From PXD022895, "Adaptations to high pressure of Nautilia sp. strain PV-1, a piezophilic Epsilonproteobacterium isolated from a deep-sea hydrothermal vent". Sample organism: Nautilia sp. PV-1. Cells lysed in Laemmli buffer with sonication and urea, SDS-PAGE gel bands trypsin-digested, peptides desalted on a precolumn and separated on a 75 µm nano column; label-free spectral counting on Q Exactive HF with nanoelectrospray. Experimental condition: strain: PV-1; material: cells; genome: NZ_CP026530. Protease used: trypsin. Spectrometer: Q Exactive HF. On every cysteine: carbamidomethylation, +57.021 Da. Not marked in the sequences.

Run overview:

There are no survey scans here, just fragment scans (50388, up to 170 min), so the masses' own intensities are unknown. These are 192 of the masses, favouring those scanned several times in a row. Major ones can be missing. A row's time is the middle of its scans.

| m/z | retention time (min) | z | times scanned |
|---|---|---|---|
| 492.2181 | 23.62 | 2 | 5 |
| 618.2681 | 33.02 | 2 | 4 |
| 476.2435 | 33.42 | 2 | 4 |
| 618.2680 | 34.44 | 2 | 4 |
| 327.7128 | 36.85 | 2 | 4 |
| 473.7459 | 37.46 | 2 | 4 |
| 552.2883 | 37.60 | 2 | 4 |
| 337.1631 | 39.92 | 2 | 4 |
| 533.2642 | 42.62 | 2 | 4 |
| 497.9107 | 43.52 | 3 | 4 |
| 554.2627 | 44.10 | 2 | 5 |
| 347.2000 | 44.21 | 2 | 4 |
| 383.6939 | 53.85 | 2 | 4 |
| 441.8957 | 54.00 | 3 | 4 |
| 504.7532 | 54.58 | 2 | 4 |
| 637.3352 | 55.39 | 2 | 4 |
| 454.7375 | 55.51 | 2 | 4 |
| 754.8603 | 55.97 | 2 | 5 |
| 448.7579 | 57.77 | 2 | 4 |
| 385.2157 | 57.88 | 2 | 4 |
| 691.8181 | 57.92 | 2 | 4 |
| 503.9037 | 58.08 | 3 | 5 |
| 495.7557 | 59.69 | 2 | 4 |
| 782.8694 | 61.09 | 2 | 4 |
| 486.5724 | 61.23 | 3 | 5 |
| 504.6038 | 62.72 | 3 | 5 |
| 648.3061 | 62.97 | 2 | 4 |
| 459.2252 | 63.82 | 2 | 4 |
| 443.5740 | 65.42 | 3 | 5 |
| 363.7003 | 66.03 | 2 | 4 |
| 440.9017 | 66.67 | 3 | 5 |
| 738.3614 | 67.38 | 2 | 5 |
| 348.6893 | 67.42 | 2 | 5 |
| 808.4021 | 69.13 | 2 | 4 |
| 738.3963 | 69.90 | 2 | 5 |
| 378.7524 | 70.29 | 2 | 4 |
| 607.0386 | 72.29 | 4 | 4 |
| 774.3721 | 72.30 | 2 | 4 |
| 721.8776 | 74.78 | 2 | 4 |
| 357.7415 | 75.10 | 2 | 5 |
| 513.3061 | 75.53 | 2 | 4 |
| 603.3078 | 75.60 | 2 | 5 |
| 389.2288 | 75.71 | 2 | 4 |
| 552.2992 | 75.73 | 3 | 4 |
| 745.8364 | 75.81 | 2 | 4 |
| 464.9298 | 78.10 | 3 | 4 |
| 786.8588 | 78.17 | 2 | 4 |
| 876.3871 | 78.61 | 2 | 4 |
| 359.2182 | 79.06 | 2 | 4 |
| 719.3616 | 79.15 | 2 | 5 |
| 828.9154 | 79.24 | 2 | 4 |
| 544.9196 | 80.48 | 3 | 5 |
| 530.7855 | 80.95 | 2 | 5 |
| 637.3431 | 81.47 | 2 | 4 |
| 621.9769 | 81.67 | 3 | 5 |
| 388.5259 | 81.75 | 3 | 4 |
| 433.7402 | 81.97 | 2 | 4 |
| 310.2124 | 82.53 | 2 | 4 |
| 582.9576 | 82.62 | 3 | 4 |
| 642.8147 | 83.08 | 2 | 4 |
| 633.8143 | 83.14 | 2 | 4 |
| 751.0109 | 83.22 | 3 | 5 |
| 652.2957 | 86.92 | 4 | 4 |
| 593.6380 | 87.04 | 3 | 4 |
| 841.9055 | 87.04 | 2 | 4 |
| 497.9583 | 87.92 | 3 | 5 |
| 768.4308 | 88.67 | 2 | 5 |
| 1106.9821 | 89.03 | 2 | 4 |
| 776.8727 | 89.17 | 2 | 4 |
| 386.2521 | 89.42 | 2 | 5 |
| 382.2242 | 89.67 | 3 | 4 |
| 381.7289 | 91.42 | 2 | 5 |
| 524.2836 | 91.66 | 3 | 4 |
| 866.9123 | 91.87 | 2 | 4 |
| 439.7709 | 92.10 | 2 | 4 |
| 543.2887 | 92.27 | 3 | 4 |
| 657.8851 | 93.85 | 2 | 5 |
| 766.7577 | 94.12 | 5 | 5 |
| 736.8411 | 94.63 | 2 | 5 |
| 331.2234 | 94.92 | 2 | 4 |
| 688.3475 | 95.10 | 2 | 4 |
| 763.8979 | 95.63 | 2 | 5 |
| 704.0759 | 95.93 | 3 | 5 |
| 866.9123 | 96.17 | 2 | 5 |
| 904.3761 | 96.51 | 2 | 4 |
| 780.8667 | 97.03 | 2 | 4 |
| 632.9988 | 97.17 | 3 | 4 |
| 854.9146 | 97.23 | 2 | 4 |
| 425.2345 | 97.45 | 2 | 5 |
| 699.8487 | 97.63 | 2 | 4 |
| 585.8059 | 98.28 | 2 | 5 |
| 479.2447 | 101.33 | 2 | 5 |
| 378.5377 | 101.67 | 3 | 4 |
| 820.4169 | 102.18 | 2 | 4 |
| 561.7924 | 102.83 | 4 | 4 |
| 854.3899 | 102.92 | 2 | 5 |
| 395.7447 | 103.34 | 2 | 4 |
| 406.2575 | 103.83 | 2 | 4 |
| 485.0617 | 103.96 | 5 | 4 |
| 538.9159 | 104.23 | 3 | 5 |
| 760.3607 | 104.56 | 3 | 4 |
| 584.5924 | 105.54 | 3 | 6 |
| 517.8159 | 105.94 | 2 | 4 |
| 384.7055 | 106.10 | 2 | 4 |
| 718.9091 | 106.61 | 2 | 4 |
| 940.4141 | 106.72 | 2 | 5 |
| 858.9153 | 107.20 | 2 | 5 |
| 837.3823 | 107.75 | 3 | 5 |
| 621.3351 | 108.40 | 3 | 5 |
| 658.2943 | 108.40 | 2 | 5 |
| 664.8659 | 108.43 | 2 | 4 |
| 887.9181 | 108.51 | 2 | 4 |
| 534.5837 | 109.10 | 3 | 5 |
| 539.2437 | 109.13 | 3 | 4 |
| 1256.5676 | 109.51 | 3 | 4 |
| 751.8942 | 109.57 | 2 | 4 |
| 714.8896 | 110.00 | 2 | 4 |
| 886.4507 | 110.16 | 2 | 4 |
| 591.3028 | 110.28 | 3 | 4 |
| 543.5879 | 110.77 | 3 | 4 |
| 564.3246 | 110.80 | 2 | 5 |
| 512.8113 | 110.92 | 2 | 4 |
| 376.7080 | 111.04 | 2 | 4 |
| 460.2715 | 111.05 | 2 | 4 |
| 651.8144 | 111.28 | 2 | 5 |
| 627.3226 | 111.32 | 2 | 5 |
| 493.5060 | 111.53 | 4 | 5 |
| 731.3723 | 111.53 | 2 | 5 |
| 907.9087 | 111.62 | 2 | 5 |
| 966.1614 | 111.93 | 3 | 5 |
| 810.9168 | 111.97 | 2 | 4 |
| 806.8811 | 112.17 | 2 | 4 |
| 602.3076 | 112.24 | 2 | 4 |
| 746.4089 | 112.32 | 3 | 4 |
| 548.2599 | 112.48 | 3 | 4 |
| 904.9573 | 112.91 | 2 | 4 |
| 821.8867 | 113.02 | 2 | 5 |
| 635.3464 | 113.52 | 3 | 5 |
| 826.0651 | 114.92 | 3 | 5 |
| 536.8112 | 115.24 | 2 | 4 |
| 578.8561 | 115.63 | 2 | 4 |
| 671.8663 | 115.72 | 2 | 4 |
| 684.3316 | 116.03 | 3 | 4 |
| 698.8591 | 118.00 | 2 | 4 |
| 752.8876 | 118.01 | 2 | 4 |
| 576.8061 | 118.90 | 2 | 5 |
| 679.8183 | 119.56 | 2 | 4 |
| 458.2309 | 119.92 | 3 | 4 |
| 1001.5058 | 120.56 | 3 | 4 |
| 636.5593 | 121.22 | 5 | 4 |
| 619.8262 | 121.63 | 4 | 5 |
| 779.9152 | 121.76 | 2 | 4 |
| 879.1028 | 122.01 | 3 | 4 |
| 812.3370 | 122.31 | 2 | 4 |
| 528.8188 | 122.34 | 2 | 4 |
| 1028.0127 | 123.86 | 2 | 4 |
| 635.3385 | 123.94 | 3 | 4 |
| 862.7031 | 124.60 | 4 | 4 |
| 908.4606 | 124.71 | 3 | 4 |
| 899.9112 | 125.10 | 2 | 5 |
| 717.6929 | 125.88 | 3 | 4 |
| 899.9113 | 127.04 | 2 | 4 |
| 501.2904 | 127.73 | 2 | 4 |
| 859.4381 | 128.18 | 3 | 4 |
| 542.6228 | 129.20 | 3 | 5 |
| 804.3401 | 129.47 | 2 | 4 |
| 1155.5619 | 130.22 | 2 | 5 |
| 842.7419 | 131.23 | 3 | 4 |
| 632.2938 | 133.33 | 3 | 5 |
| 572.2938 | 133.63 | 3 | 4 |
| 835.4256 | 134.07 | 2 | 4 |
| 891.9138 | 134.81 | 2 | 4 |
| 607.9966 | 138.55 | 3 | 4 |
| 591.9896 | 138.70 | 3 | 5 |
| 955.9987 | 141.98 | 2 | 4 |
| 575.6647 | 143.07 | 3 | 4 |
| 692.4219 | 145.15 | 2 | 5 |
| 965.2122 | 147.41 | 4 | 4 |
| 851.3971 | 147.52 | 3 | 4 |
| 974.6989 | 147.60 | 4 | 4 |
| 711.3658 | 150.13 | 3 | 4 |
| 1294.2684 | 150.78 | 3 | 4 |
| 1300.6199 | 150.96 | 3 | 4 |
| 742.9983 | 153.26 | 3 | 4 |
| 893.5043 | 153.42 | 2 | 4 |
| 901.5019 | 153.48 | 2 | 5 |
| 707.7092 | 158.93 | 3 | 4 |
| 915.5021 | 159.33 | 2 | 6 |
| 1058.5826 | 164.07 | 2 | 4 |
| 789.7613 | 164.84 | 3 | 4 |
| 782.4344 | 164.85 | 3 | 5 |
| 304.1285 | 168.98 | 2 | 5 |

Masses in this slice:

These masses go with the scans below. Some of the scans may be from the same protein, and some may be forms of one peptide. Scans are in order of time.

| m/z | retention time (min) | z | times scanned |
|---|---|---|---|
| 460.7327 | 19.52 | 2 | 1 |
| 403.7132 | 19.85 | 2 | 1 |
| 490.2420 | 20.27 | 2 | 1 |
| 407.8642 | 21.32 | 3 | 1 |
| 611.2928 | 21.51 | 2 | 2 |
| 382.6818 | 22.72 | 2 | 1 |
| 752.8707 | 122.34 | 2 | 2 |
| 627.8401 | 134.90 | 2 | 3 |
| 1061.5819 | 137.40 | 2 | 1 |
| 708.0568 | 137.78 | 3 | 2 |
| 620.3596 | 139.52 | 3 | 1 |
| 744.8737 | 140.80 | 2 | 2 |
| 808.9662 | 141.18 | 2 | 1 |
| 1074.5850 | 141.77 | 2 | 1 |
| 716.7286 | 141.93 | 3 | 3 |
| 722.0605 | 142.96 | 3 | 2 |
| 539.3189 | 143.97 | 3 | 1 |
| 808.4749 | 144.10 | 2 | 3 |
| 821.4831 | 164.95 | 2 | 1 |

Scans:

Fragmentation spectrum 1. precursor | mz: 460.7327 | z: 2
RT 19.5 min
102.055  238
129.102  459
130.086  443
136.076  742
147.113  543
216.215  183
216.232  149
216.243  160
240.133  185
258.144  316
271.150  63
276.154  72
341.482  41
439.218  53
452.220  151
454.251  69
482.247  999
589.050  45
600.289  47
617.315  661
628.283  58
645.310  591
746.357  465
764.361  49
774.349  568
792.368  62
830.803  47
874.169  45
Identified fragments:
| m/z | ion |
|---|---|
| 147.113 | y1 +K |
| 276.154 | y2 +E |
| 439.218 | y3 +Y |
| 764.361 | y7 |
| 271.150 | b3 +RGG |
| 482.247 | b5 +PN |
| 645.310 | b6 +Y |
| 774.349 | b7 +E |
| 129.102 | y1-H2O |
| 130.086 | y1-NH3 |
| 258.144 | y2-H2O |
| 628.283 | b6-NH3 |
| 454.251 | a5 |
| 617.315 | a6 |
| 746.357 | a7 |
| 452.220 | p-NH3++ |
| 102.055 | immonium E |
| 136.076 | immonium Y |
Leading candidate: RGGPNYEK, probability 0.99
From: ATP-citrate synthase (ATP-citrate (Pro-S-)-lyase) (NAMH_0713, B9L916, Nautilia profundicola)

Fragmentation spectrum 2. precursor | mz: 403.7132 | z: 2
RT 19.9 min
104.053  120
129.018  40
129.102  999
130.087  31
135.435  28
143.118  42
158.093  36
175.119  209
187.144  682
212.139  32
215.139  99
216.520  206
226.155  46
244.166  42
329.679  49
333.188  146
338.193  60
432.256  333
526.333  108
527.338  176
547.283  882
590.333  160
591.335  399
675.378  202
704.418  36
Identified fragments:
| m/z | ion |
|---|---|
| 175.119 | y1 +R |
| 333.188 | y3 +GT |
| 432.256 | y4 +V |
| 547.283 | y5 +D |
| 675.378 | y6 +K |
| 338.193 | y6++ |
| 158.093 | y1-NH3 |
| 329.679 | y6-NH3++ |
| 104.053 | immonium M |
Leading candidate: MKDVGTR, probability 0.95
From: ATP-citrate synthase (ATP-citrate (Pro-S-)-lyase) (NAMH_0713, B9L916, Nautilia profundicola)

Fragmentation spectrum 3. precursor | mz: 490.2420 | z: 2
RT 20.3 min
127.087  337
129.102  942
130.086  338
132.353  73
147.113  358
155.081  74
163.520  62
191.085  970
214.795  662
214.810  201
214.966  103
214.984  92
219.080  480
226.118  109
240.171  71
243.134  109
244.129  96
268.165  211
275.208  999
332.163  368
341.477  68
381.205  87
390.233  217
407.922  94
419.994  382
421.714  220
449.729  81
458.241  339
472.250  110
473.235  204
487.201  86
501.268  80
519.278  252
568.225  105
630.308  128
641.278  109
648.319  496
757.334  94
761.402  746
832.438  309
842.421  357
Identified fragments:
| m/z | ion |
|---|---|
| 147.113 | y1 +K |
| 275.208 | y2 +K |
| 390.233 | y3 +D |
| 519.278 | y4 +E |
| 648.319 | y5 +E |
| 761.402 | y6 +L |
| 381.205 | y6++ |
| 832.438 | y7 +A |
| 219.080 | b2 +M(ox)A |
| 332.163 | b3 +L |
| 129.102 | y1-H2O |
| 130.086 | y1-NH3 |
| 501.268 | y4-H2O |
| 630.308 | y5-H2O |
| 155.081 | b2-CH4SO |
| 268.165 | b3-CH4SO |
| 641.278 | b6-CH4SO |
| 191.085 | a2 |
| 458.241 | p-CH4SO++ |
| 243.134 | int LE |
| 244.129 | int DK |
| 487.201 | int LEED |
Leading candidate: M(ox)ALEEDKK, probability 0.99
From: ATP-citrate synthase (ATP-citrate (Pro-S-)-lyase) (NAMH_0713, B9L916, Nautilia profundicola)

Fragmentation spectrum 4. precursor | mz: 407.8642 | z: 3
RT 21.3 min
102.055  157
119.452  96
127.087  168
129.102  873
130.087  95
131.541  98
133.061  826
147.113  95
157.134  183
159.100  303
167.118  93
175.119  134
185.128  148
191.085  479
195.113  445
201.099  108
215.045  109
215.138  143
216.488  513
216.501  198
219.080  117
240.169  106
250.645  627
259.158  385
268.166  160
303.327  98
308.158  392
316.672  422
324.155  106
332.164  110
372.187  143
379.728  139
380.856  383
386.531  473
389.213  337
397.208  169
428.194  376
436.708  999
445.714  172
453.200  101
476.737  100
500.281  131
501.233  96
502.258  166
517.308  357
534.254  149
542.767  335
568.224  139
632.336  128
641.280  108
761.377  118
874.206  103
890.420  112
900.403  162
Compared with scan 3, this peptide measures about 242.10 Da heavier. The peaks in common include scan 3's b2 and b3. Moved by the same mass: scan 3's y1 to 389.213 (y4 here), y2 to 517.308 (y5 here), y3 to 632.336 (y6 here), y4 to 761.377 (y7 here), y5 to 890.420 (y8 here).
Identified fragments:
| m/z | ion |
|---|---|
| 133.061 | y1 +N |
| 389.213 | y4 +KGA |
| 195.113 | y4++ |
| 517.308 | y5 +K |
| 259.158 | y5++ |
| 632.336 | y6 +D |
| 316.672 | y6++ |
| 761.377 | y7 +E |
| 890.420 | y8 +E |
| 445.714 | y8++ |
| 502.258 | y9++ +L |
| 219.080 | b2 +M(ox)A |
| 332.164 | b3 +L |
| 372.187 | y4-NH3 |
| 500.281 | y5-NH3 |
| 250.645 | y5-NH3++ |
| 308.158 | y6-NH3++ |
| 436.708 | y8-H2O++ |
| 268.166 | b3-CH4SO |
| 397.208 | b4-CH4SO |
| 641.280 | b6-CH4SO |
| 501.233 | b9-NH3++ |
| 191.085 | a2 |
| 386.531 | p-CH4SO+++ |
| 157.134 | int AL-CO |
| 185.128 | int AL |
| 102.055 | immonium E |
Leading candidate: M(ox)ALEEDKKGAN, probability 0.99
From: ATP-citrate synthase (ATP-citrate (Pro-S-)-lyase) (NAMH_0713, B9L916, Nautilia profundicola)

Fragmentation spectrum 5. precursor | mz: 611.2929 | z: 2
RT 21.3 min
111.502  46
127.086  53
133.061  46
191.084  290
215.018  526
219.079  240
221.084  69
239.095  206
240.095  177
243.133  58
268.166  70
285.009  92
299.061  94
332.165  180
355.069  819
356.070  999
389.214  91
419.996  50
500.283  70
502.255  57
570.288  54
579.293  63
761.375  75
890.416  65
The same neutral mass as scan 4, in a different charge state and at about the same time. The peaks in common include that scan's b2, b3, y1, y4, y7, y8 and y9++.
Identified fragments:
| m/z | ion |
|---|---|
| 133.061 | y1 +N |
| 389.214 | y4 +KGA |
| 761.375 | y7 +EDK |
| 890.416 | y8 +E |
| 502.255 | y9++ +L |
| 219.079 | b2 +M(ox)A |
| 332.165 | b3 +L |
| 500.283 | y5-NH3 |
| 268.166 | b3-CH4SO |
| 191.084 | a2 |
| 579.293 | p-CH4SO++ |
Leading candidate: M(ox)ALEEDKKGAN, probability 0.99
From: ATP-citrate synthase (ATP-citrate (Pro-S-)-lyase) (NAMH_0713, B9L916, Nautilia profundicola)

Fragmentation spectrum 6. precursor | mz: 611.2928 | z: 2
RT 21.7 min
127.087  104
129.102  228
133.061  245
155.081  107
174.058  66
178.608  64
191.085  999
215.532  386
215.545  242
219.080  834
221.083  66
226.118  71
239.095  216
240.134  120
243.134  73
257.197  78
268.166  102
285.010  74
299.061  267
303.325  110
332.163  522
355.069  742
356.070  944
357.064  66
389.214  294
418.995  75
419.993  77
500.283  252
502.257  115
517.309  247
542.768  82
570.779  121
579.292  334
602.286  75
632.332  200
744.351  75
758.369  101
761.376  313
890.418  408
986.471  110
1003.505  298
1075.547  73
Same precursor as scan 5 and at about the same time. The peaks in common include scan 5's b2, b3, y1, y4, y7, y8 and y9++.
Identified fragments:
| m/z | ion |
|---|---|
| 133.061 | y1 +N |
| 389.214 | y4 +KGA |
| 517.309 | y5 +K |
| 632.332 | y6 +D |
| 761.376 | y7 +E |
| 890.418 | y8 +E |
| 1003.505 | y9 +L |
| 502.257 | y9++ |
| 219.080 | b2 +M(ox)A |
| 332.163 | b3 +L |
| 500.283 | y5-NH3 |
| 744.351 | y7-NH3 |
| 986.471 | y9-NH3 |
| 155.081 | b2-CH4SO |
| 268.166 | b3-CH4SO |
| 191.085 | a2 |
| 579.292 | p-CH4SO++ |
| 602.286 | p-H2O++ |
| 243.134 | int LE |
| 257.197 | int KK |
Leading candidate: M(ox)ALEEDKKGAN, probability 0.99
From: ATP-citrate synthase (ATP-citrate (Pro-S-)-lyase) (NAMH_0713, B9L916, Nautilia profundicola)

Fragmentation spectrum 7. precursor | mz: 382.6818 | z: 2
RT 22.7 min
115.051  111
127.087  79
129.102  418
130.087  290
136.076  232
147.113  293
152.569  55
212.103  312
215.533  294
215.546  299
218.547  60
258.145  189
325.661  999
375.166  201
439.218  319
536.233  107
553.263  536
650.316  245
Relative to scan 1, the neutral mass is about 156.10 Da lighter. Shared peaks include scan 1's y1 and y3. Moved by the same mass: that scan's b3 to 115.051 (b2 here).
Identified fragments:
| m/z | ion |
|---|---|
| 147.113 | y1 +K |
| 439.218 | y3 +YE |
| 553.263 | y4 +N |
| 650.316 | y5 +P |
| 325.661 | y5++ |
| 115.051 | b2 +GG |
| 212.103 | b3 +P |
| 129.102 | y1-H2O |
| 130.087 | y1-NH3 |
| 258.145 | y2-H2O |
| 536.233 | y4-NH3 |
| 375.166 | int PNY |
| 136.076 | immonium Y |
Leading candidate: GGPNYEK, probability 0.85; alternatively anything else, probability 0.15
From: ATP-citrate synthase (ATP-citrate (Pro-S-)-lyase) (NAMH_0713, B9L916, Nautilia profundicola)

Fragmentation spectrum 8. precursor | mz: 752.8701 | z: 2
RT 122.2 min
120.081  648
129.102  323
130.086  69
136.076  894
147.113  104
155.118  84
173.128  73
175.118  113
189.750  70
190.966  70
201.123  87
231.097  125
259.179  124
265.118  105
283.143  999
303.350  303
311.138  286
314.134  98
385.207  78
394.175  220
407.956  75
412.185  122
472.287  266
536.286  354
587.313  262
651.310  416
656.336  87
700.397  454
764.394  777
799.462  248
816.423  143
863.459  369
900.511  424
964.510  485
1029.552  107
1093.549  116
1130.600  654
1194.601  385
Identified fragments:
| m/z | ion |
|---|---|
| 175.118 | y1 +R |
| 536.286 | y4 +LM(ox)T |
| 651.310 | y5 +D |
| 764.394 | y6 +L |
| 863.459 | y7 +V |
| 964.510 | y8 +T |
| 1093.549 | y9 +E |
| 1194.601 | y10 +T |
| 311.138 | b2 +FY |
| 412.185 | b3 +T |
| 472.287 | y4-CH4SO |
| 587.313 | y5-CH4SO |
| 700.397 | y6-CH4SO |
| 799.462 | y7-CH4SO |
| 900.511 | y8-CH4SO |
| 1029.552 | y9-CH4SO |
| 1130.600 | y10-CH4SO |
| 394.175 | b3-H2O |
| 283.143 | a2 |
| 173.128 | int TV-CO |
| 201.123 | int TV |
| 231.097 | int TE |
| 265.118 | int YT |
| 120.081 | immonium F |
| 136.076 | immonium Y |
Leading candidate: FYTETVLDLM(ox)TR, probability 0.99
From: ATP-citrate synthase (ATP-citrate (Pro-S-)-lyase) (NAMH_0713, B9L916, Nautilia profundicola)

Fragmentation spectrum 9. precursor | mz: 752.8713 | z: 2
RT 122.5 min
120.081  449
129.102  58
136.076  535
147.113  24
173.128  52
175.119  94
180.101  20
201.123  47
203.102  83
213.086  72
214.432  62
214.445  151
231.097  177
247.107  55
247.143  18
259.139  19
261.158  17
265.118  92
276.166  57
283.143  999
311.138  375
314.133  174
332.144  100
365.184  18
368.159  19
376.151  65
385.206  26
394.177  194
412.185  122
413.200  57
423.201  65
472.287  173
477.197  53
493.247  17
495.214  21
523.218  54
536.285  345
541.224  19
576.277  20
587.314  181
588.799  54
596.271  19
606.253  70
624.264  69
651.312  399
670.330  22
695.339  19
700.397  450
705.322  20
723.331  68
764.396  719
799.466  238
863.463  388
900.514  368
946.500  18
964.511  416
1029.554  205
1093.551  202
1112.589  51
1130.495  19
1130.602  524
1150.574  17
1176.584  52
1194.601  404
The same precursor as scan 8 and at about the same time. Recurring here: that scan's y1, y4, y5, y6, y7, y8, y9 and y10.
Identified fragments:
| m/z | ion |
|---|---|
| 175.119 | y1 +R |
| 276.166 | y2 +T |
| 423.201 | y3 +M(ox) |
| 536.285 | y4 +L |
| 651.312 | y5 +D |
| 764.396 | y6 +L |
| 863.463 | y7 +V |
| 964.511 | y8 +T |
| 1093.551 | y9 +E |
| 1194.601 | y10 +T |
| 311.138 | b2 +FY |
| 412.185 | b3 +T |
| 541.224 | b4 +E |
| 259.139 | y2-NH3 |
| 472.287 | y4-CH4SO |
| 587.314 | y5-CH4SO |
| 700.397 | y6-CH4SO |
| 799.466 | y7-CH4SO |
| 900.514 | y8-CH4SO |
| 946.500 | y8-H2O |
| 1029.554 | y9-CH4SO |
| 1130.602 | y10-CH4SO |
| 1176.584 | y10-H2O |
| 588.799 | y10-H2O++ |
| 670.330 | y11-H2O++ |
| 394.177 | b3-H2O |
| 523.218 | b4-H2O |
| 624.264 | b5-H2O |
| 723.331 | b6-H2O |
| 283.143 | a2 |
| 173.128 | int TV-CO |
| 201.123 | int TV |
| 203.102 | int TE-CO |
| 213.086 | int TE-H2O |
| 231.097 | int TE |
| 247.107 | int YT-H2O |
| 265.118 | int YT |
| 314.133 | int TET-H2O |
| 332.144 | int TET |
| 376.151 | int DLM(ox) |
| 477.197 | int DLM(ox)T |
| 120.081 | immonium F |
| 136.076 | immonium Y |
Leading candidate: FYTETVLDLM(ox)TR, probability 0.99
From: ATP-citrate synthase (ATP-citrate (Pro-S-)-lyase) (NAMH_0713, B9L916, Nautilia profundicola)

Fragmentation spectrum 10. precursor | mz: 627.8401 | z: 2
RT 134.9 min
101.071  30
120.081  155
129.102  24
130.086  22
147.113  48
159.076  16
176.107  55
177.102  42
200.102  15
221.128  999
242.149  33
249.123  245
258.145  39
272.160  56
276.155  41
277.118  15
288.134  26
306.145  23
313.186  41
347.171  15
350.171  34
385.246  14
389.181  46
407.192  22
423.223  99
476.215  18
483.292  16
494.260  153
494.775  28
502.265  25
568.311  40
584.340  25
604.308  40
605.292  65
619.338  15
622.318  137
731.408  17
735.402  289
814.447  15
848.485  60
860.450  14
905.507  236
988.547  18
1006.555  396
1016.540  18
Identified fragments:
| m/z | ion |
|---|---|
| 147.113 | y1 +K |
| 276.155 | y2 +E |
| 423.223 | y3 +F |
| 494.260 | y4 +A |
| 622.318 | y5 +Q |
| 735.402 | y6 +I |
| 848.485 | y7 +I |
| 905.507 | y8 +G |
| 1006.555 | y9 +T |
| 249.123 | b2 +TF |
| 350.171 | b3 +T |
| 407.192 | b4 +G |
| 129.102 | y1-H2O |
| 130.086 | y1-NH3 |
| 258.145 | y2-H2O |
| 604.308 | y5-H2O |
| 605.292 | y5-NH3 |
| 988.547 | y9-H2O |
| 494.775 | y9-H2O++ |
| 568.311 | y10-H2O++ |
| 389.181 | b4-H2O |
| 502.265 | b5-H2O |
| 814.447 | b8-H2O |
| 221.128 | a2 |
| 159.076 | int TG |
| 200.102 | int QA |
| 242.149 | int IQ |
| 272.160 | int TGI |
| 277.118 | int FE |
| 288.134 | int FTG-H2O |
| 306.145 | int FTG |
| 313.186 | int IQA |
| 347.171 | int QAF |
| 385.246 | int TGII |
| 476.215 | int QAFE |
| 101.071 | immonium Q |
| 120.081 | immonium F |
Leading candidate: TFTGIIQAFEK, probability 0.99
From: ATP-citrate synthase (ATP-citrate (Pro-S-)-lyase) (NAMH_0713, B9L916, Nautilia profundicola)

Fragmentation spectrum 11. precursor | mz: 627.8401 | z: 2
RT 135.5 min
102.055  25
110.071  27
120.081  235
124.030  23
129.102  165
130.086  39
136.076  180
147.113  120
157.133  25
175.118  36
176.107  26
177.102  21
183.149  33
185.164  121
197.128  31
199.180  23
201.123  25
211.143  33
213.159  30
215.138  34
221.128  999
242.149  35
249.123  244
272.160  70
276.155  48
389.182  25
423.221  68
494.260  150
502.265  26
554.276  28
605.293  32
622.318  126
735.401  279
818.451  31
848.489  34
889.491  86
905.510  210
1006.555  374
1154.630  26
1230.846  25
The same precursor as scan 10. Shared peaks include scan 10's y2, y3, y4, y5, y6, y7, y8 and y9.
Identified fragments:
| m/z | ion |
|---|---|
| 147.113 | y1 +K |
| 276.155 | y2 +E |
| 423.221 | y3 +F |
| 494.260 | y4 +A |
| 622.318 | y5 +Q |
| 735.401 | y6 +I |
| 848.489 | y7 +I |
| 905.510 | y8 +G |
| 1006.555 | y9 +T |
| 249.123 | b2 +TF |
| 129.102 | y1-H2O |
| 130.086 | y1-NH3 |
| 605.293 | y5-NH3 |
| 389.182 | b4-H2O |
| 502.265 | b5-H2O |
| 221.128 | a2 |
| 242.149 | int IQ |
| 272.160 | int TGI |
| 102.055 | immonium E |
| 120.081 | immonium F |
Leading candidate: TFTGIIQAFEK, probability 0.99
From: ATP-citrate synthase (ATP-citrate (Pro-S-)-lyase) (NAMH_0713, B9L916, Nautilia profundicola)

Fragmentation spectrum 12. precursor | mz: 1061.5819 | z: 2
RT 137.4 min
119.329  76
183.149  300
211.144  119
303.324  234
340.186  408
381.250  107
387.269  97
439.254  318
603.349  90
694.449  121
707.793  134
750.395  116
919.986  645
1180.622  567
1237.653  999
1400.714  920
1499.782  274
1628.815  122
Identified fragments:
| m/z | ion |
|---|---|
| 387.269 | y3 +IVR |
| 603.349 | y5 +TD |
| 1180.622 | y10 |
| 1237.653 | y11 +G |
| 1400.714 | y12 +Y |
| 1499.782 | y13 +V |
| 750.395 | y13++ |
| 1628.815 | y14 +E |
| 919.986 | y16++ +PI |
| 381.250 | b4 |
| 183.149 | int LP-CO |
| 211.144 | int LP |
| 340.186 | int PIE |
| 439.254 | int PIEV |
Leading candidate: LGLPIEVYGPETHITDIVR, probability 0.99
From: ATP-citrate synthase (ATP-citrate (Pro-S-)-lyase) (NAMH_0713, B9L916, Nautilia profundicola)

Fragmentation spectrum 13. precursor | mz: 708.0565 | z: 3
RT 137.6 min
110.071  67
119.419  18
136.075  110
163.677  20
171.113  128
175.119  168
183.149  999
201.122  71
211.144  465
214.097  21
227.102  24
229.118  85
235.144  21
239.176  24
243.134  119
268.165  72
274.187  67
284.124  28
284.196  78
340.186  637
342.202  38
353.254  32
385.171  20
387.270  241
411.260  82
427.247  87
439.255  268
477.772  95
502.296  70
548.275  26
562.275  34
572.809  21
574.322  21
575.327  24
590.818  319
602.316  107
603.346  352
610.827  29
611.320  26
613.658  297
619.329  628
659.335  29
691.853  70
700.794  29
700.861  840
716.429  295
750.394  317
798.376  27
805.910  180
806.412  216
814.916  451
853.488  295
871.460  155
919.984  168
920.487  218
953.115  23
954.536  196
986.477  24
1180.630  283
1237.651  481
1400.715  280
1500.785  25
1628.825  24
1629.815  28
Same neutral mass as scan 12, in a different charge state and at about the same time. The peaks in common include that scan's y3, y5, y10, y11, y12, y13++, y14 and y16++.
Identified fragments:
| m/z | ion |
|---|---|
| 175.119 | y1 +R |
| 274.187 | y2 +V |
| 387.270 | y3 +I |
| 502.296 | y4 +D |
| 603.346 | y5 +T |
| 716.429 | y6 +I |
| 853.488 | y7 +H |
| 427.247 | y7++ |
| 954.536 | y8 +T |
| 477.772 | y8++ |
| 1180.630 | y10 +PE |
| 590.818 | y10++ |
| 1237.651 | y11 +G |
| 619.329 | y11++ |
| 1400.715 | y12 +Y |
| 700.861 | y12++ |
| 750.394 | y13++ +V |
| 1628.825 | y14 +E |
| 814.916 | y14++ |
| 871.460 | y15++ +I |
| 919.984 | y16++ +P |
| 613.658 | y16+++ |
| 171.113 | b2 +LG |
| 284.196 | b3 +L |
| 691.853 | y12-H2O++ |
| 805.910 | y14-H2O++ |
| 183.149 | int LP-CO |
| 201.122 | int EV-CO |
| 211.144 | int LP |
| 227.102 | int PE |
| 229.118 | int EV |
| 243.134 | int IE |
| 268.165 | int GLP |
| 284.124 | int GPE |
| 340.186 | int PIE |
| 342.202 | int IEV |
| 385.171 | int GPET |
| 439.255 | int PIEV |
| 602.316 | int PIEVY |
| 659.335 | int PIEVYG |
| 110.071 | immonium H |
| 136.075 | immonium Y |
| 806.412 | y14-H2O++ isotope |
| 920.487 | y16++ isotope |
| 1629.815 | y14 isotope |
Leading candidate: LGLPIEVYGPETHITDIVR, probability 0.99
From: ATP-citrate synthase (ATP-citrate (Pro-S-)-lyase) (NAMH_0713, B9L916, Nautilia profundicola)

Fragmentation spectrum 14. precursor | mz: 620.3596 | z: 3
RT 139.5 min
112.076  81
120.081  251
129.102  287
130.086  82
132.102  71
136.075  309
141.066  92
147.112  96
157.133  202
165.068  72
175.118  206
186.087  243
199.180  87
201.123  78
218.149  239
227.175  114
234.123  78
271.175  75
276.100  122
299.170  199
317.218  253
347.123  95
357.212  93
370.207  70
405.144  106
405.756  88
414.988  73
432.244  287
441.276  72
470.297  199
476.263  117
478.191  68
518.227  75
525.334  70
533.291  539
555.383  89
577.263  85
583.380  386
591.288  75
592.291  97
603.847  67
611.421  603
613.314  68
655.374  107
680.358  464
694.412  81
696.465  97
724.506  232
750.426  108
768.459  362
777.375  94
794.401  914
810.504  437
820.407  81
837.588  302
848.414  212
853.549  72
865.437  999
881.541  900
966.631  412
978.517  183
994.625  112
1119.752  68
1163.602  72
Identified fragments:
| m/z | ion |
|---|---|
| 147.112 | y1 +K |
| 218.149 | y2 +A |
| 317.218 | y3 +V |
| 432.244 | y4 +D |
| 533.291 | y5 +T |
| 680.358 | y6 +F |
| 794.401 | y7 +N |
| 865.437 | y8 +A |
| 978.517 | y9 +I |
| 1163.602 | y12 +GGA |
| 357.212 | b3 +DKI |
| 470.297 | b4 +L |
| 583.380 | b5 +I |
| 696.465 | b6 +I |
| 810.504 | b8 +GG |
| 405.756 | b8++ |
| 881.541 | b9 +A |
| 441.276 | b9++ |
| 994.625 | b10 +I |
| 129.102 | y1-H2O |
| 130.086 | y1-NH3 |
| 201.123 | y2-NH3 |
| 777.375 | y7-NH3 |
| 848.414 | y8-NH3 |
| 655.374 | b13-NH3++ |
| 555.383 | a5 |
| 853.549 | a9 |
| 966.631 | a10 |
| 186.087 | int AN |
| 199.180 | int IL-CO |
| 227.175 | int IL |
| 299.170 | int IAN |
| 370.207 | int AIAN |
| 478.191 | int NFTD |
| 120.081 | immonium F |
Leading candidate: DKILIIGGAIANFTDVAK, probability 0.99
From: ATP-citrate synthase (ATP-citrate (Pro-S-)-lyase) (NAMH_0713, B9L916, Nautilia profundicola)

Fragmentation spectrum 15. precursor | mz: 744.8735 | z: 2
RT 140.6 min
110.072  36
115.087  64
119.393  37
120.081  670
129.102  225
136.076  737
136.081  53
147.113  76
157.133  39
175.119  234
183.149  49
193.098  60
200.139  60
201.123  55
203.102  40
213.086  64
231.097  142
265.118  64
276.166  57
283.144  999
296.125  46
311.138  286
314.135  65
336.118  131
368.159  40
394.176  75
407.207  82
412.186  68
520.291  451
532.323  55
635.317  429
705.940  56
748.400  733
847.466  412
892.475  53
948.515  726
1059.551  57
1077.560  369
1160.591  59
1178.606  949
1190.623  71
Against scan 8, this peptide measures about 15.99 Da lighter. Recurring here: that scan's b2, b3 and y1. Shifted by that mass: scan 8's y4 to 520.291, y5 to 635.317, y6 to 748.400, y7 to 847.466, y8 to 948.515.
Identified fragments:
| m/z | ion |
|---|---|
| 175.119 | y1 +R |
| 276.166 | y2 +T |
| 407.207 | y3 +M |
| 520.291 | y4 +L |
| 635.317 | y5 +D |
| 748.400 | y6 +L |
| 847.466 | y7 +V |
| 948.515 | y8 +T |
| 1077.560 | y9 +E |
| 1178.606 | y10 +T |
| 311.138 | b2 +FY |
| 412.186 | b3 +T |
| 1059.551 | y9-H2O |
| 1160.591 | y10-H2O |
| 394.176 | b3-H2O |
| 283.144 | a2 |
| 201.123 | int TV |
| 203.102 | int TE-CO |
| 213.086 | int TE-H2O |
| 231.097 | int TE |
| 265.118 | int YT |
| 120.081 | immonium F |
| 136.076 | immonium Y |
Leading candidate: FYTETVLDLMTR, probability 0.99
From: ATP-citrate synthase (ATP-citrate (Pro-S-)-lyase) (NAMH_0713, B9L916, Nautilia profundicola)

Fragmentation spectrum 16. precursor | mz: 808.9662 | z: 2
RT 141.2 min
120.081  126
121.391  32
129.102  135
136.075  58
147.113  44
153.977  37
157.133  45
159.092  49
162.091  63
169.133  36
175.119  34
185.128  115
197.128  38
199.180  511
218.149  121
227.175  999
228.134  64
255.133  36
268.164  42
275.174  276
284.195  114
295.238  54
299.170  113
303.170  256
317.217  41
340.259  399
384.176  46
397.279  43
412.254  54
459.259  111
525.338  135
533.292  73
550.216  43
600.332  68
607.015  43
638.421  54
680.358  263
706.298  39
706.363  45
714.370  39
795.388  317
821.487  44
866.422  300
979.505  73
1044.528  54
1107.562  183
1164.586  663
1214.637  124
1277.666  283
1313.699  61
Relative to scan 14, this peptide measures about 242.14 Da lighter. Shared peaks include scan 14's y1, y2, y3, y5 and y6.
Identified fragments:
| m/z | ion |
|---|---|
| 147.113 | y1 +K |
| 218.149 | y2 +A |
| 317.217 | y3 +V |
| 533.292 | y5 +TD |
| 680.358 | y6 +F |
| 795.388 | y7 +N(deam) |
| 866.422 | y8 +A |
| 979.505 | y9 +I |
| 1107.562 | y11 +GA |
| 1164.586 | y12 +G |
| 1277.666 | y13 +I |
| 227.175 | b2 +IL |
| 340.259 | b3 +I |
| 638.421 | b7 |
| 129.102 | y1-H2O |
| 199.180 | a2 |
| 157.133 | int AI-CO |
| 185.128 | int AI |
| 228.134 | int IGG |
| 284.195 | int IIG |
| 299.170 | int IGGA |
| 397.279 | int LIIG |
| 120.081 | immonium F |
Leading candidate: ILIIGGAIAN(deam)FTDVAK, probability 0.99
From: ATP-citrate synthase (ATP-citrate (Pro-S-)-lyase) (NAMH_0713, B9L916, Nautilia profundicola)

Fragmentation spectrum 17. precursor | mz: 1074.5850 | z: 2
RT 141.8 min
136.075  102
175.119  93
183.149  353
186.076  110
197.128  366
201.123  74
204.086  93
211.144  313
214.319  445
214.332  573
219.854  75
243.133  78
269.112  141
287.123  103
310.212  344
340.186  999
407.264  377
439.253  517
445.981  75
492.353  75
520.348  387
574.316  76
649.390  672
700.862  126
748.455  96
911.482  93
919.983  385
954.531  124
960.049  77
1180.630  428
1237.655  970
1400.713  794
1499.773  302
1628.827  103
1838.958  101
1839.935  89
Compared with scan 12, the neutral mass is about 26.01 Da heavier. The peaks in common include that scan's y10, y11, y12, y13, y14 and y16++. Shifted by that mass: scan 12's b4 to 407.264.
Identified fragments:
| m/z | ion |
|---|---|
| 175.119 | y1 +R |
| 954.531 | y8 |
| 1180.630 | y10 +PE |
| 1237.655 | y11 +G |
| 1400.713 | y12 +Y |
| 700.862 | y12++ |
| 1499.773 | y13 +V |
| 1628.827 | y14 +E |
| 1838.958 | y16 +PI |
| 919.983 | y16++ |
| 197.128 | b2 +(+26)-LG |
| 310.212 | b3 +L |
| 407.264 | b4 +P |
| 520.348 | b5 +I |
| 649.390 | b6 +E |
| 748.455 | b7 +V |
| 492.353 | a5 |
| 183.149 | int LP-CO |
| 211.144 | int LP |
| 243.133 | int IE |
| 340.186 | int PIE |
| 439.253 | int PIEV |
| 136.075 | immonium Y |
Leading candidate: (+26)-LGLPIEVYGPETHITDIVR, probability 0.90
From: ATP-citrate synthase (ATP-citrate (Pro-S-)-lyase) (NAMH_0713, B9L916, Nautilia profundicola)

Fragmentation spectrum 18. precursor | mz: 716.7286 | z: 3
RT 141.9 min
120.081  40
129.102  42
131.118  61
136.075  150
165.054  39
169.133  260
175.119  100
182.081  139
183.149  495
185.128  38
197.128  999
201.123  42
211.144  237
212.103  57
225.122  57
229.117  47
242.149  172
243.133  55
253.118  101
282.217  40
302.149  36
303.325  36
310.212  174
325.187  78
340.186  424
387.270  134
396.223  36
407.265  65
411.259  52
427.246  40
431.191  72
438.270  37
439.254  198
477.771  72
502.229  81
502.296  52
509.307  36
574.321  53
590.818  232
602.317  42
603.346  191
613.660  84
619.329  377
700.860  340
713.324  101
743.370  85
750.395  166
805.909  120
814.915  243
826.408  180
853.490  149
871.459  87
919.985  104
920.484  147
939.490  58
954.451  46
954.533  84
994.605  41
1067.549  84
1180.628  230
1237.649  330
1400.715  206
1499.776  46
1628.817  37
Same neutral mass as scan 17, in a different charge state and at about the same time. Shared peaks include scan 17's y8, y10, y11, y12, y12++, y13, y14 and y16++.
Identified fragments:
| m/z | ion |
|---|---|
| 175.119 | y1 +R |
| 387.270 | y3 +IV |
| 502.296 | y4 +D |
| 603.346 | y5 +T |
| 853.490 | y7 +HI |
| 427.246 | y7++ |
| 954.533 | y8 +T |
| 477.771 | y8++ |
| 1180.628 | y10 +PE |
| 590.818 | y10++ |
| 1237.649 | y11 +G |
| 619.329 | y11++ |
| 1400.715 | y12 +Y |
| 700.860 | y12++ |
| 1499.776 | y13 +V |
| 750.395 | y13++ |
| 1628.817 | y14 +E |
| 814.915 | y14++ |
| 871.459 | y15++ +I |
| 919.985 | y16++ +P |
| 613.660 | y16+++ |
| 197.128 | b2 +(+26)-LG |
| 310.212 | b3 +L |
| 407.265 | b4 +P |
| 805.909 | y14-H2O++ |
| 169.133 | a2 |
| 282.217 | a3 |
| 183.149 | int LP-CO |
| 201.123 | int EV-CO |
| 211.144 | int LP |
| 225.122 | int IE-H2O |
| 229.117 | int EV |
| 243.133 | int IE |
| 340.186 | int PIE |
| 439.254 | int PIEV |
| 602.317 | int PIEVY |
| 136.075 | immonium Y |
| 920.484 | y16++ isotope |
Leading candidate: (+26)-LGLPIEVYGPETHITDIVR, probability 0.85; alternatively anything else, probability 0.15
From: ATP-citrate synthase (ATP-citrate (Pro-S-)-lyase) (NAMH_0713, B9L916, Nautilia profundicola)

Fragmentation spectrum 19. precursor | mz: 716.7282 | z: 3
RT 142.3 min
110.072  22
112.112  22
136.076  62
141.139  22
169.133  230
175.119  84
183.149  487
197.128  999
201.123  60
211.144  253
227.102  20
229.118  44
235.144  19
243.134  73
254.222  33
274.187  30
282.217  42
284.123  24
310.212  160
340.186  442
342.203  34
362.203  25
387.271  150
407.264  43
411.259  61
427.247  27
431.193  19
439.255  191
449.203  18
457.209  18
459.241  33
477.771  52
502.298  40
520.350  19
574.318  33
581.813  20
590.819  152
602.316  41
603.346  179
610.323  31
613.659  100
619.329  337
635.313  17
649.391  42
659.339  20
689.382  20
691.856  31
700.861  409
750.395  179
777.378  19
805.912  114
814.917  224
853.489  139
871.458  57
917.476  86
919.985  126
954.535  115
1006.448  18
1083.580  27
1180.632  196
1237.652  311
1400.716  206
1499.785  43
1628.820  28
The same precursor as scan 18 and at about the same time. The peaks in common include that scan's y12++, y13, y13++, y14, y14++, y15++, y16++ and y16+++.
Identified fragments:
| m/z | ion |
|---|---|
| 175.119 | y1 +R |
| 274.187 | y2 +V |
| 387.271 | y3 +I |
| 502.298 | y4 +D |
| 603.346 | y5 +T |
| 853.489 | y7 +HI |
| 427.247 | y7++ |
| 954.535 | y8 +T |
| 477.771 | y8++ |
| 1083.580 | y9 +E |
| 1180.632 | y10 +P |
| 590.819 | y10++ |
| 1237.652 | y11 +G |
| 619.329 | y11++ |
| 1400.716 | y12 +Y |
| 700.861 | y12++ |
| 1499.785 | y13 +V |
| 750.395 | y13++ |
| 1628.820 | y14 +E |
| 814.917 | y14++ |
| 871.458 | y15++ +I |
| 919.985 | y16++ +P |
| 613.659 | y16+++ |
| 197.128 | b2 +(+26)-LG |
| 310.212 | b3 +L |
| 407.264 | b4 +P |
| 520.350 | b5 +I |
| 649.391 | b6 +E |
| 581.813 | y10-H2O++ |
| 610.323 | y11-H2O++ |
| 691.856 | y12-H2O++ |
| 805.912 | y14-H2O++ |
| 112.112 | a1 |
| 169.133 | a2 |
| 282.217 | a3 |
| 183.149 | int LP-CO |
| 201.123 | int EV-CO |
| 211.144 | int LP |
| 227.102 | int PE |
| 229.118 | int EV |
| 243.134 | int IE |
| 284.123 | int GPE |
| 340.186 | int PIE |
| 342.203 | int IEV |
| 439.255 | int PIEV |
| 449.203 | int EVYG |
| 602.316 | int PIEVY |
| 659.339 | int PIEVYG |
| 110.072 | immonium H |
| 136.076 | immonium Y |
Leading candidate: (+26)-LGLPIEVYGPETHITDIVR, probability 0.85; alternatively anything else, probability 0.15
From: ATP-citrate synthase (ATP-citrate (Pro-S-)-lyase) (NAMH_0713, B9L916, Nautilia profundicola)

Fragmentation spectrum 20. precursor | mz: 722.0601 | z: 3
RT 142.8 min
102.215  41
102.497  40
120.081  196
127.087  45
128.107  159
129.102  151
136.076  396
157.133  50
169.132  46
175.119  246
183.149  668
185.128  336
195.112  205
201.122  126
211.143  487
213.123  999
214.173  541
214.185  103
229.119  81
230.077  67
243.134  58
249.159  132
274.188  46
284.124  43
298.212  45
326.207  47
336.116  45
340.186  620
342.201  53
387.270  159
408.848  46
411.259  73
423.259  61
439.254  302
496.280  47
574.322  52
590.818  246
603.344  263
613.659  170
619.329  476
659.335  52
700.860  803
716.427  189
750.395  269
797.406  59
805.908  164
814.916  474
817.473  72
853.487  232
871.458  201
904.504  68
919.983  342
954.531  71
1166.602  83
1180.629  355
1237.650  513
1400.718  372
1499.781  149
Relative to scan 12, the neutral mass is about 42.01 Da heavier. Recurring here: that scan's y3, y5, y10, y11, y12, y13, y13++ and y16++. Moved by the same mass: scan 12's b4 to 423.259.
Identified fragments:
| m/z | ion |
|---|---|
| 175.119 | y1 +R |
| 274.188 | y2 +V |
| 387.270 | y3 +I |
| 603.344 | y5 +TD |
| 716.427 | y6 +I |
| 853.487 | y7 +H |
| 954.531 | y8 +T |
| 1180.629 | y10 +PE |
| 590.818 | y10++ |
| 1237.650 | y11 +G |
| 619.329 | y11++ |
| 1400.718 | y12 +Y |
| 700.860 | y12++ |
| 1499.781 | y13 +V |
| 750.395 | y13++ |
| 814.916 | y14++ +E |
| 871.458 | y15++ +I |
| 919.983 | y16++ +P |
| 613.659 | y16+++ |
| 213.123 | b2 +(ac)-LG |
| 326.207 | b3 +L |
| 423.259 | b4 +P |
| 805.908 | y14-H2O++ |
| 195.112 | b2-H2O |
| 128.107 | a1 |
| 185.128 | a2 |
| 298.212 | a3 |
| 183.149 | int LP-CO |
| 201.122 | int EV-CO |
| 211.143 | int LP |
| 229.119 | int EV |
| 243.134 | int IE |
| 284.124 | int GPE |
| 340.186 | int PIE |
| 342.201 | int IEV |
| 439.254 | int PIEV |
| 659.335 | int PIEVYG |
| 136.076 | immonium Y |
Leading candidate: (ac)-LGLPIEVYGPETHITDIVR, probability 0.75; alternatively anything else, probability 0.25
From: ATP-citrate synthase (ATP-citrate (Pro-S-)-lyase) (NAMH_0713, B9L916, Nautilia profundicola), if the peptide is right

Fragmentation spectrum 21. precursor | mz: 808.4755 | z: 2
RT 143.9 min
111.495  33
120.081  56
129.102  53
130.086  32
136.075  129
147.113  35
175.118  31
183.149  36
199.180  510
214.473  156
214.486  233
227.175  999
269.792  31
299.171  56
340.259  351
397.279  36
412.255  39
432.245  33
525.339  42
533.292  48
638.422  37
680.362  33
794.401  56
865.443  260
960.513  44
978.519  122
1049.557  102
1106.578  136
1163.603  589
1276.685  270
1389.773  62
Against scan 16, the neutral mass is about 0.98 Da lighter. Shared peaks include that scan's b2, b3, b7, y1, y5 and y6. Shifted by that mass: that scan's y7 to 794.401, y8 to 865.443, y9 to 978.519, y11 to 1106.578, y12 to 1163.603.
Identified fragments:
| m/z | ion |
|---|---|
| 147.113 | y1 +K |
| 432.245 | y4 +DVA |
| 533.292 | y5 +T |
| 680.362 | y6 +F |
| 794.401 | y7 +N |
| 865.443 | y8 +A |
| 978.519 | y9 +I |
| 1049.557 | y10 +A |
| 1106.578 | y11 +G |
| 1163.603 | y12 +G |
| 1276.685 | y13 +I |
| 1389.773 | y14 +I |
| 227.175 | b2 +IL |
| 340.259 | b3 +I |
| 638.422 | b7 |
| 129.102 | y1-H2O |
| 130.086 | y1-NH3 |
| 960.513 | y9-H2O |
| 199.180 | a2 |
| 299.171 | int IAN |
| 397.279 | int LIIG |
| 120.081 | immonium F |
Leading candidate: ILIIGGAIANFTDVAK, probability 0.99
From: ATP-citrate synthase (ATP-citrate (Pro-S-)-lyase) (NAMH_0713, B9L916, Nautilia profundicola)

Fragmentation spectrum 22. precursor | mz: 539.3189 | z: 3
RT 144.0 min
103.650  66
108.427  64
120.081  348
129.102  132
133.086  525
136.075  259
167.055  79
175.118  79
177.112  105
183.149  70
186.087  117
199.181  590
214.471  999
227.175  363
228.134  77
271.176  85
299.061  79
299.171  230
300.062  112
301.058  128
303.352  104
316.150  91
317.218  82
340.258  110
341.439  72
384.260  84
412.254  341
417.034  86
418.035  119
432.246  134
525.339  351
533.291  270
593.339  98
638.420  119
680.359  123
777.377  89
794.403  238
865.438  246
The same neutral mass as scan 21, at another charge and at about the same time. Shared peaks include scan 21's b2, b3, b7, y4, y5, y6, y7 and y8.
Identified fragments:
| m/z | ion |
|---|---|
| 317.218 | y3 +VAK |
| 432.246 | y4 +D |
| 533.291 | y5 +T |
| 680.359 | y6 +F |
| 794.403 | y7 +N |
| 865.438 | y8 +A |
| 227.175 | b2 +IL |
| 340.258 | b3 +I |
| 638.420 | b7 |
| 129.102 | y1-H2O |
| 777.377 | y7-NH3 |
| 199.181 | a2 |
| 186.087 | int GGA |
| 228.134 | int IGG |
| 299.171 | int IAN |
| 316.150 | int TDV |
| 120.081 | immonium F |
Leading candidate: ILIIGGAIANFTDVAK, probability 0.99
From: ATP-citrate synthase (ATP-citrate (Pro-S-)-lyase) (NAMH_0713, B9L916, Nautilia profundicola)

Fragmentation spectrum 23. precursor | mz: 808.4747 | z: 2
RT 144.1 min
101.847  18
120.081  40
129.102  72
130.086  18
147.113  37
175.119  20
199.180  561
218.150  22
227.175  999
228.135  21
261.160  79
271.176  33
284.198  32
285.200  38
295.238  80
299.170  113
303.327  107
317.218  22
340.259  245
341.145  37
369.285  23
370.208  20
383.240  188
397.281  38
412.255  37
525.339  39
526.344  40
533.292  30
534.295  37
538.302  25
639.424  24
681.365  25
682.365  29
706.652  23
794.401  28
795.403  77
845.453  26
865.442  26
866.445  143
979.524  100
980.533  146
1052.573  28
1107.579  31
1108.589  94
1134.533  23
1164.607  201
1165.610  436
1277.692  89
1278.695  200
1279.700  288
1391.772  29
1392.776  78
The same neutral mass as scan 22, at another charge and at about the same time. Recurring here: scan 22's b2, b3, y3, y5, y7 and y8.
Identified fragments:
| m/z | ion |
|---|---|
| 147.113 | y1 +K |
| 218.150 | y2 +A |
| 317.218 | y3 +V |
| 533.292 | y5 +TD |
| 794.401 | y7 +NF |
| 865.442 | y8 +A |
| 227.175 | b2 +IL |
| 340.259 | b3 +I |
| 129.102 | y1-H2O |
| 130.086 | y1-NH3 |
| 199.180 | a2 |
| 228.135 | int IGG |
| 284.198 | int IIG |
| 299.170 | int IAN |
| 370.208 | int AIAN |
| 397.281 | int LIIG |
| 120.081 | immonium F |
Leading candidate: ILIIGGAIANFTDVAK, probability 0.99
From: ATP-citrate synthase (ATP-citrate (Pro-S-)-lyase) (NAMH_0713, B9L916, Nautilia profundicola)

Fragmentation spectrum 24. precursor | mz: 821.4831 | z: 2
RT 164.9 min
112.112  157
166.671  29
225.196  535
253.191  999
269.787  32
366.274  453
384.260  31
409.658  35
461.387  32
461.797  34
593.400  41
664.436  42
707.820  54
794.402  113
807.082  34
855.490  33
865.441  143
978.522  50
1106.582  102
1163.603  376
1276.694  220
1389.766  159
Compared with scan 21, the neutral mass is about 26.02 Da heavier. Recurring here: that scan's y7, y8, y9, y11, y12, y13 and y14. Moved by the same mass: that scan's b2 to 253.191, b3 to 366.274, b7 to 664.436.
Identified fragments:
| m/z | ion |
|---|---|
| 794.402 | y7 |
| 865.441 | y8 +A |
| 978.522 | y9 +I |
| 1106.582 | y11 +GA |
| 1163.603 | y12 +G |
| 1276.694 | y13 +I |
| 1389.766 | y14 +I |
| 253.191 | b2 +(+26)-IL |
| 366.274 | b3 +I |
| 593.400 | b6 +IGG |
| 664.436 | b7 +A |
| 112.112 | a1 |
| 225.196 | a2 |
Leading candidate: (+26)-ILIIGGAIANFTDVAK, probability 0.85; alternatively anything else, probability 0.15
From: ATP-citrate synthase (ATP-citrate (Pro-S-)-lyase) (NAMH_0713, B9L916, Nautilia profundicola)

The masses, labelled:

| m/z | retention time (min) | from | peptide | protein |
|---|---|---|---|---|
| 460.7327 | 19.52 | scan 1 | RGGPNYEK | ATP-citrate synthase (ATP-citrate (Pro-S-)-lyase) (B9L916) |
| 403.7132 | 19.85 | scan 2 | MKDVGTR | ATP-citrate synthase (ATP-citrate (Pro-S-)-lyase) (B9L916) |
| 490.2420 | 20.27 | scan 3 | M(ox)ALEEDKK | ATP-citrate synthase (ATP-citrate (Pro-S-)-lyase) (B9L916) |
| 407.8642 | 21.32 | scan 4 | M(ox)ALEEDKKGAN | ATP-citrate synthase (ATP-citrate (Pro-S-)-lyase) (B9L916) |
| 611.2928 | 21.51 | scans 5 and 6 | M(ox)ALEEDKKGAN | ATP-citrate synthase (ATP-citrate (Pro-S-)-lyase) (B9L916) |
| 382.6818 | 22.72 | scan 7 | GGPNYEK | ATP-citrate synthase (ATP-citrate (Pro-S-)-lyase) (B9L916) |
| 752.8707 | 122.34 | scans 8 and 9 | FYTETVLDLM(ox)TR | ATP-citrate synthase (ATP-citrate (Pro-S-)-lyase) (B9L916) |
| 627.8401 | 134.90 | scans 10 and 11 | TFTGIIQAFEK | ATP-citrate synthase (ATP-citrate (Pro-S-)-lyase) (B9L916) |
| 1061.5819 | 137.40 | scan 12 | LGLPIEVYGPETHITDIVR | ATP-citrate synthase (ATP-citrate (Pro-S-)-lyase) (B9L916) |
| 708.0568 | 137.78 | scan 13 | LGLPIEVYGPETHITDIVR | ATP-citrate synthase (ATP-citrate (Pro-S-)-lyase) (B9L916) |
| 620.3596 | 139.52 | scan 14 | DKILIIGGAIANFTDVAK | ATP-citrate synthase (ATP-citrate (Pro-S-)-lyase) (B9L916) |
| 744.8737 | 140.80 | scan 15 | FYTETVLDLMTR | ATP-citrate synthase (ATP-citrate (Pro-S-)-lyase) (B9L916) |
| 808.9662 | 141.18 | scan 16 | ILIIGGAIAN(deam)FTDVAK | ATP-citrate synthase (ATP-citrate (Pro-S-)-lyase) (B9L916) |
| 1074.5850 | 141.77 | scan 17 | (+26)-LGLPIEVYGPETHITDIVR | ATP-citrate synthase (ATP-citrate (Pro-S-)-lyase) (B9L916) |
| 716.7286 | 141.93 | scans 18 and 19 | (+26)-LGLPIEVYGPETHITDIVR | ATP-citrate synthase (ATP-citrate (Pro-S-)-lyase) (B9L916) |
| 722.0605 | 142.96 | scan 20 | (ac)-LGLPIEVYGPETHITDIVR (uncertain) | ATP-citrate synthase (ATP-citrate (Pro-S-)-lyase) (B9L916), if the peptide is right |
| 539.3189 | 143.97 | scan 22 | ILIIGGAIANFTDVAK | ATP-citrate synthase (ATP-citrate (Pro-S-)-lyase) (B9L916) |
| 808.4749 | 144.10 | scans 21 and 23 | ILIIGGAIANFTDVAK | ATP-citrate synthase (ATP-citrate (Pro-S-)-lyase) (B9L916) |
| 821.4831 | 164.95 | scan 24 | (+26)-ILIIGGAIANFTDVAK | ATP-citrate synthase (ATP-citrate (Pro-S-)-lyase) (B9L916) |

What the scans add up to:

- Scans 1, 2, 3, 4, 5, 6, 7, 8, 9, 10, 11, 12, 13, 14, 15, 16, 17, 18, 19, 21, 22, 23 and 24: 10 peptides of ATP-citrate synthase (ATP-citrate (Pro-S-)-lyase) (NAMH_0713, B9L916, Nautilia profundicola). These scans cover residues 333-344, 352-380, 385-391, 396-403 and 415-444 of its 444 residues. Scan 20 may belong here too.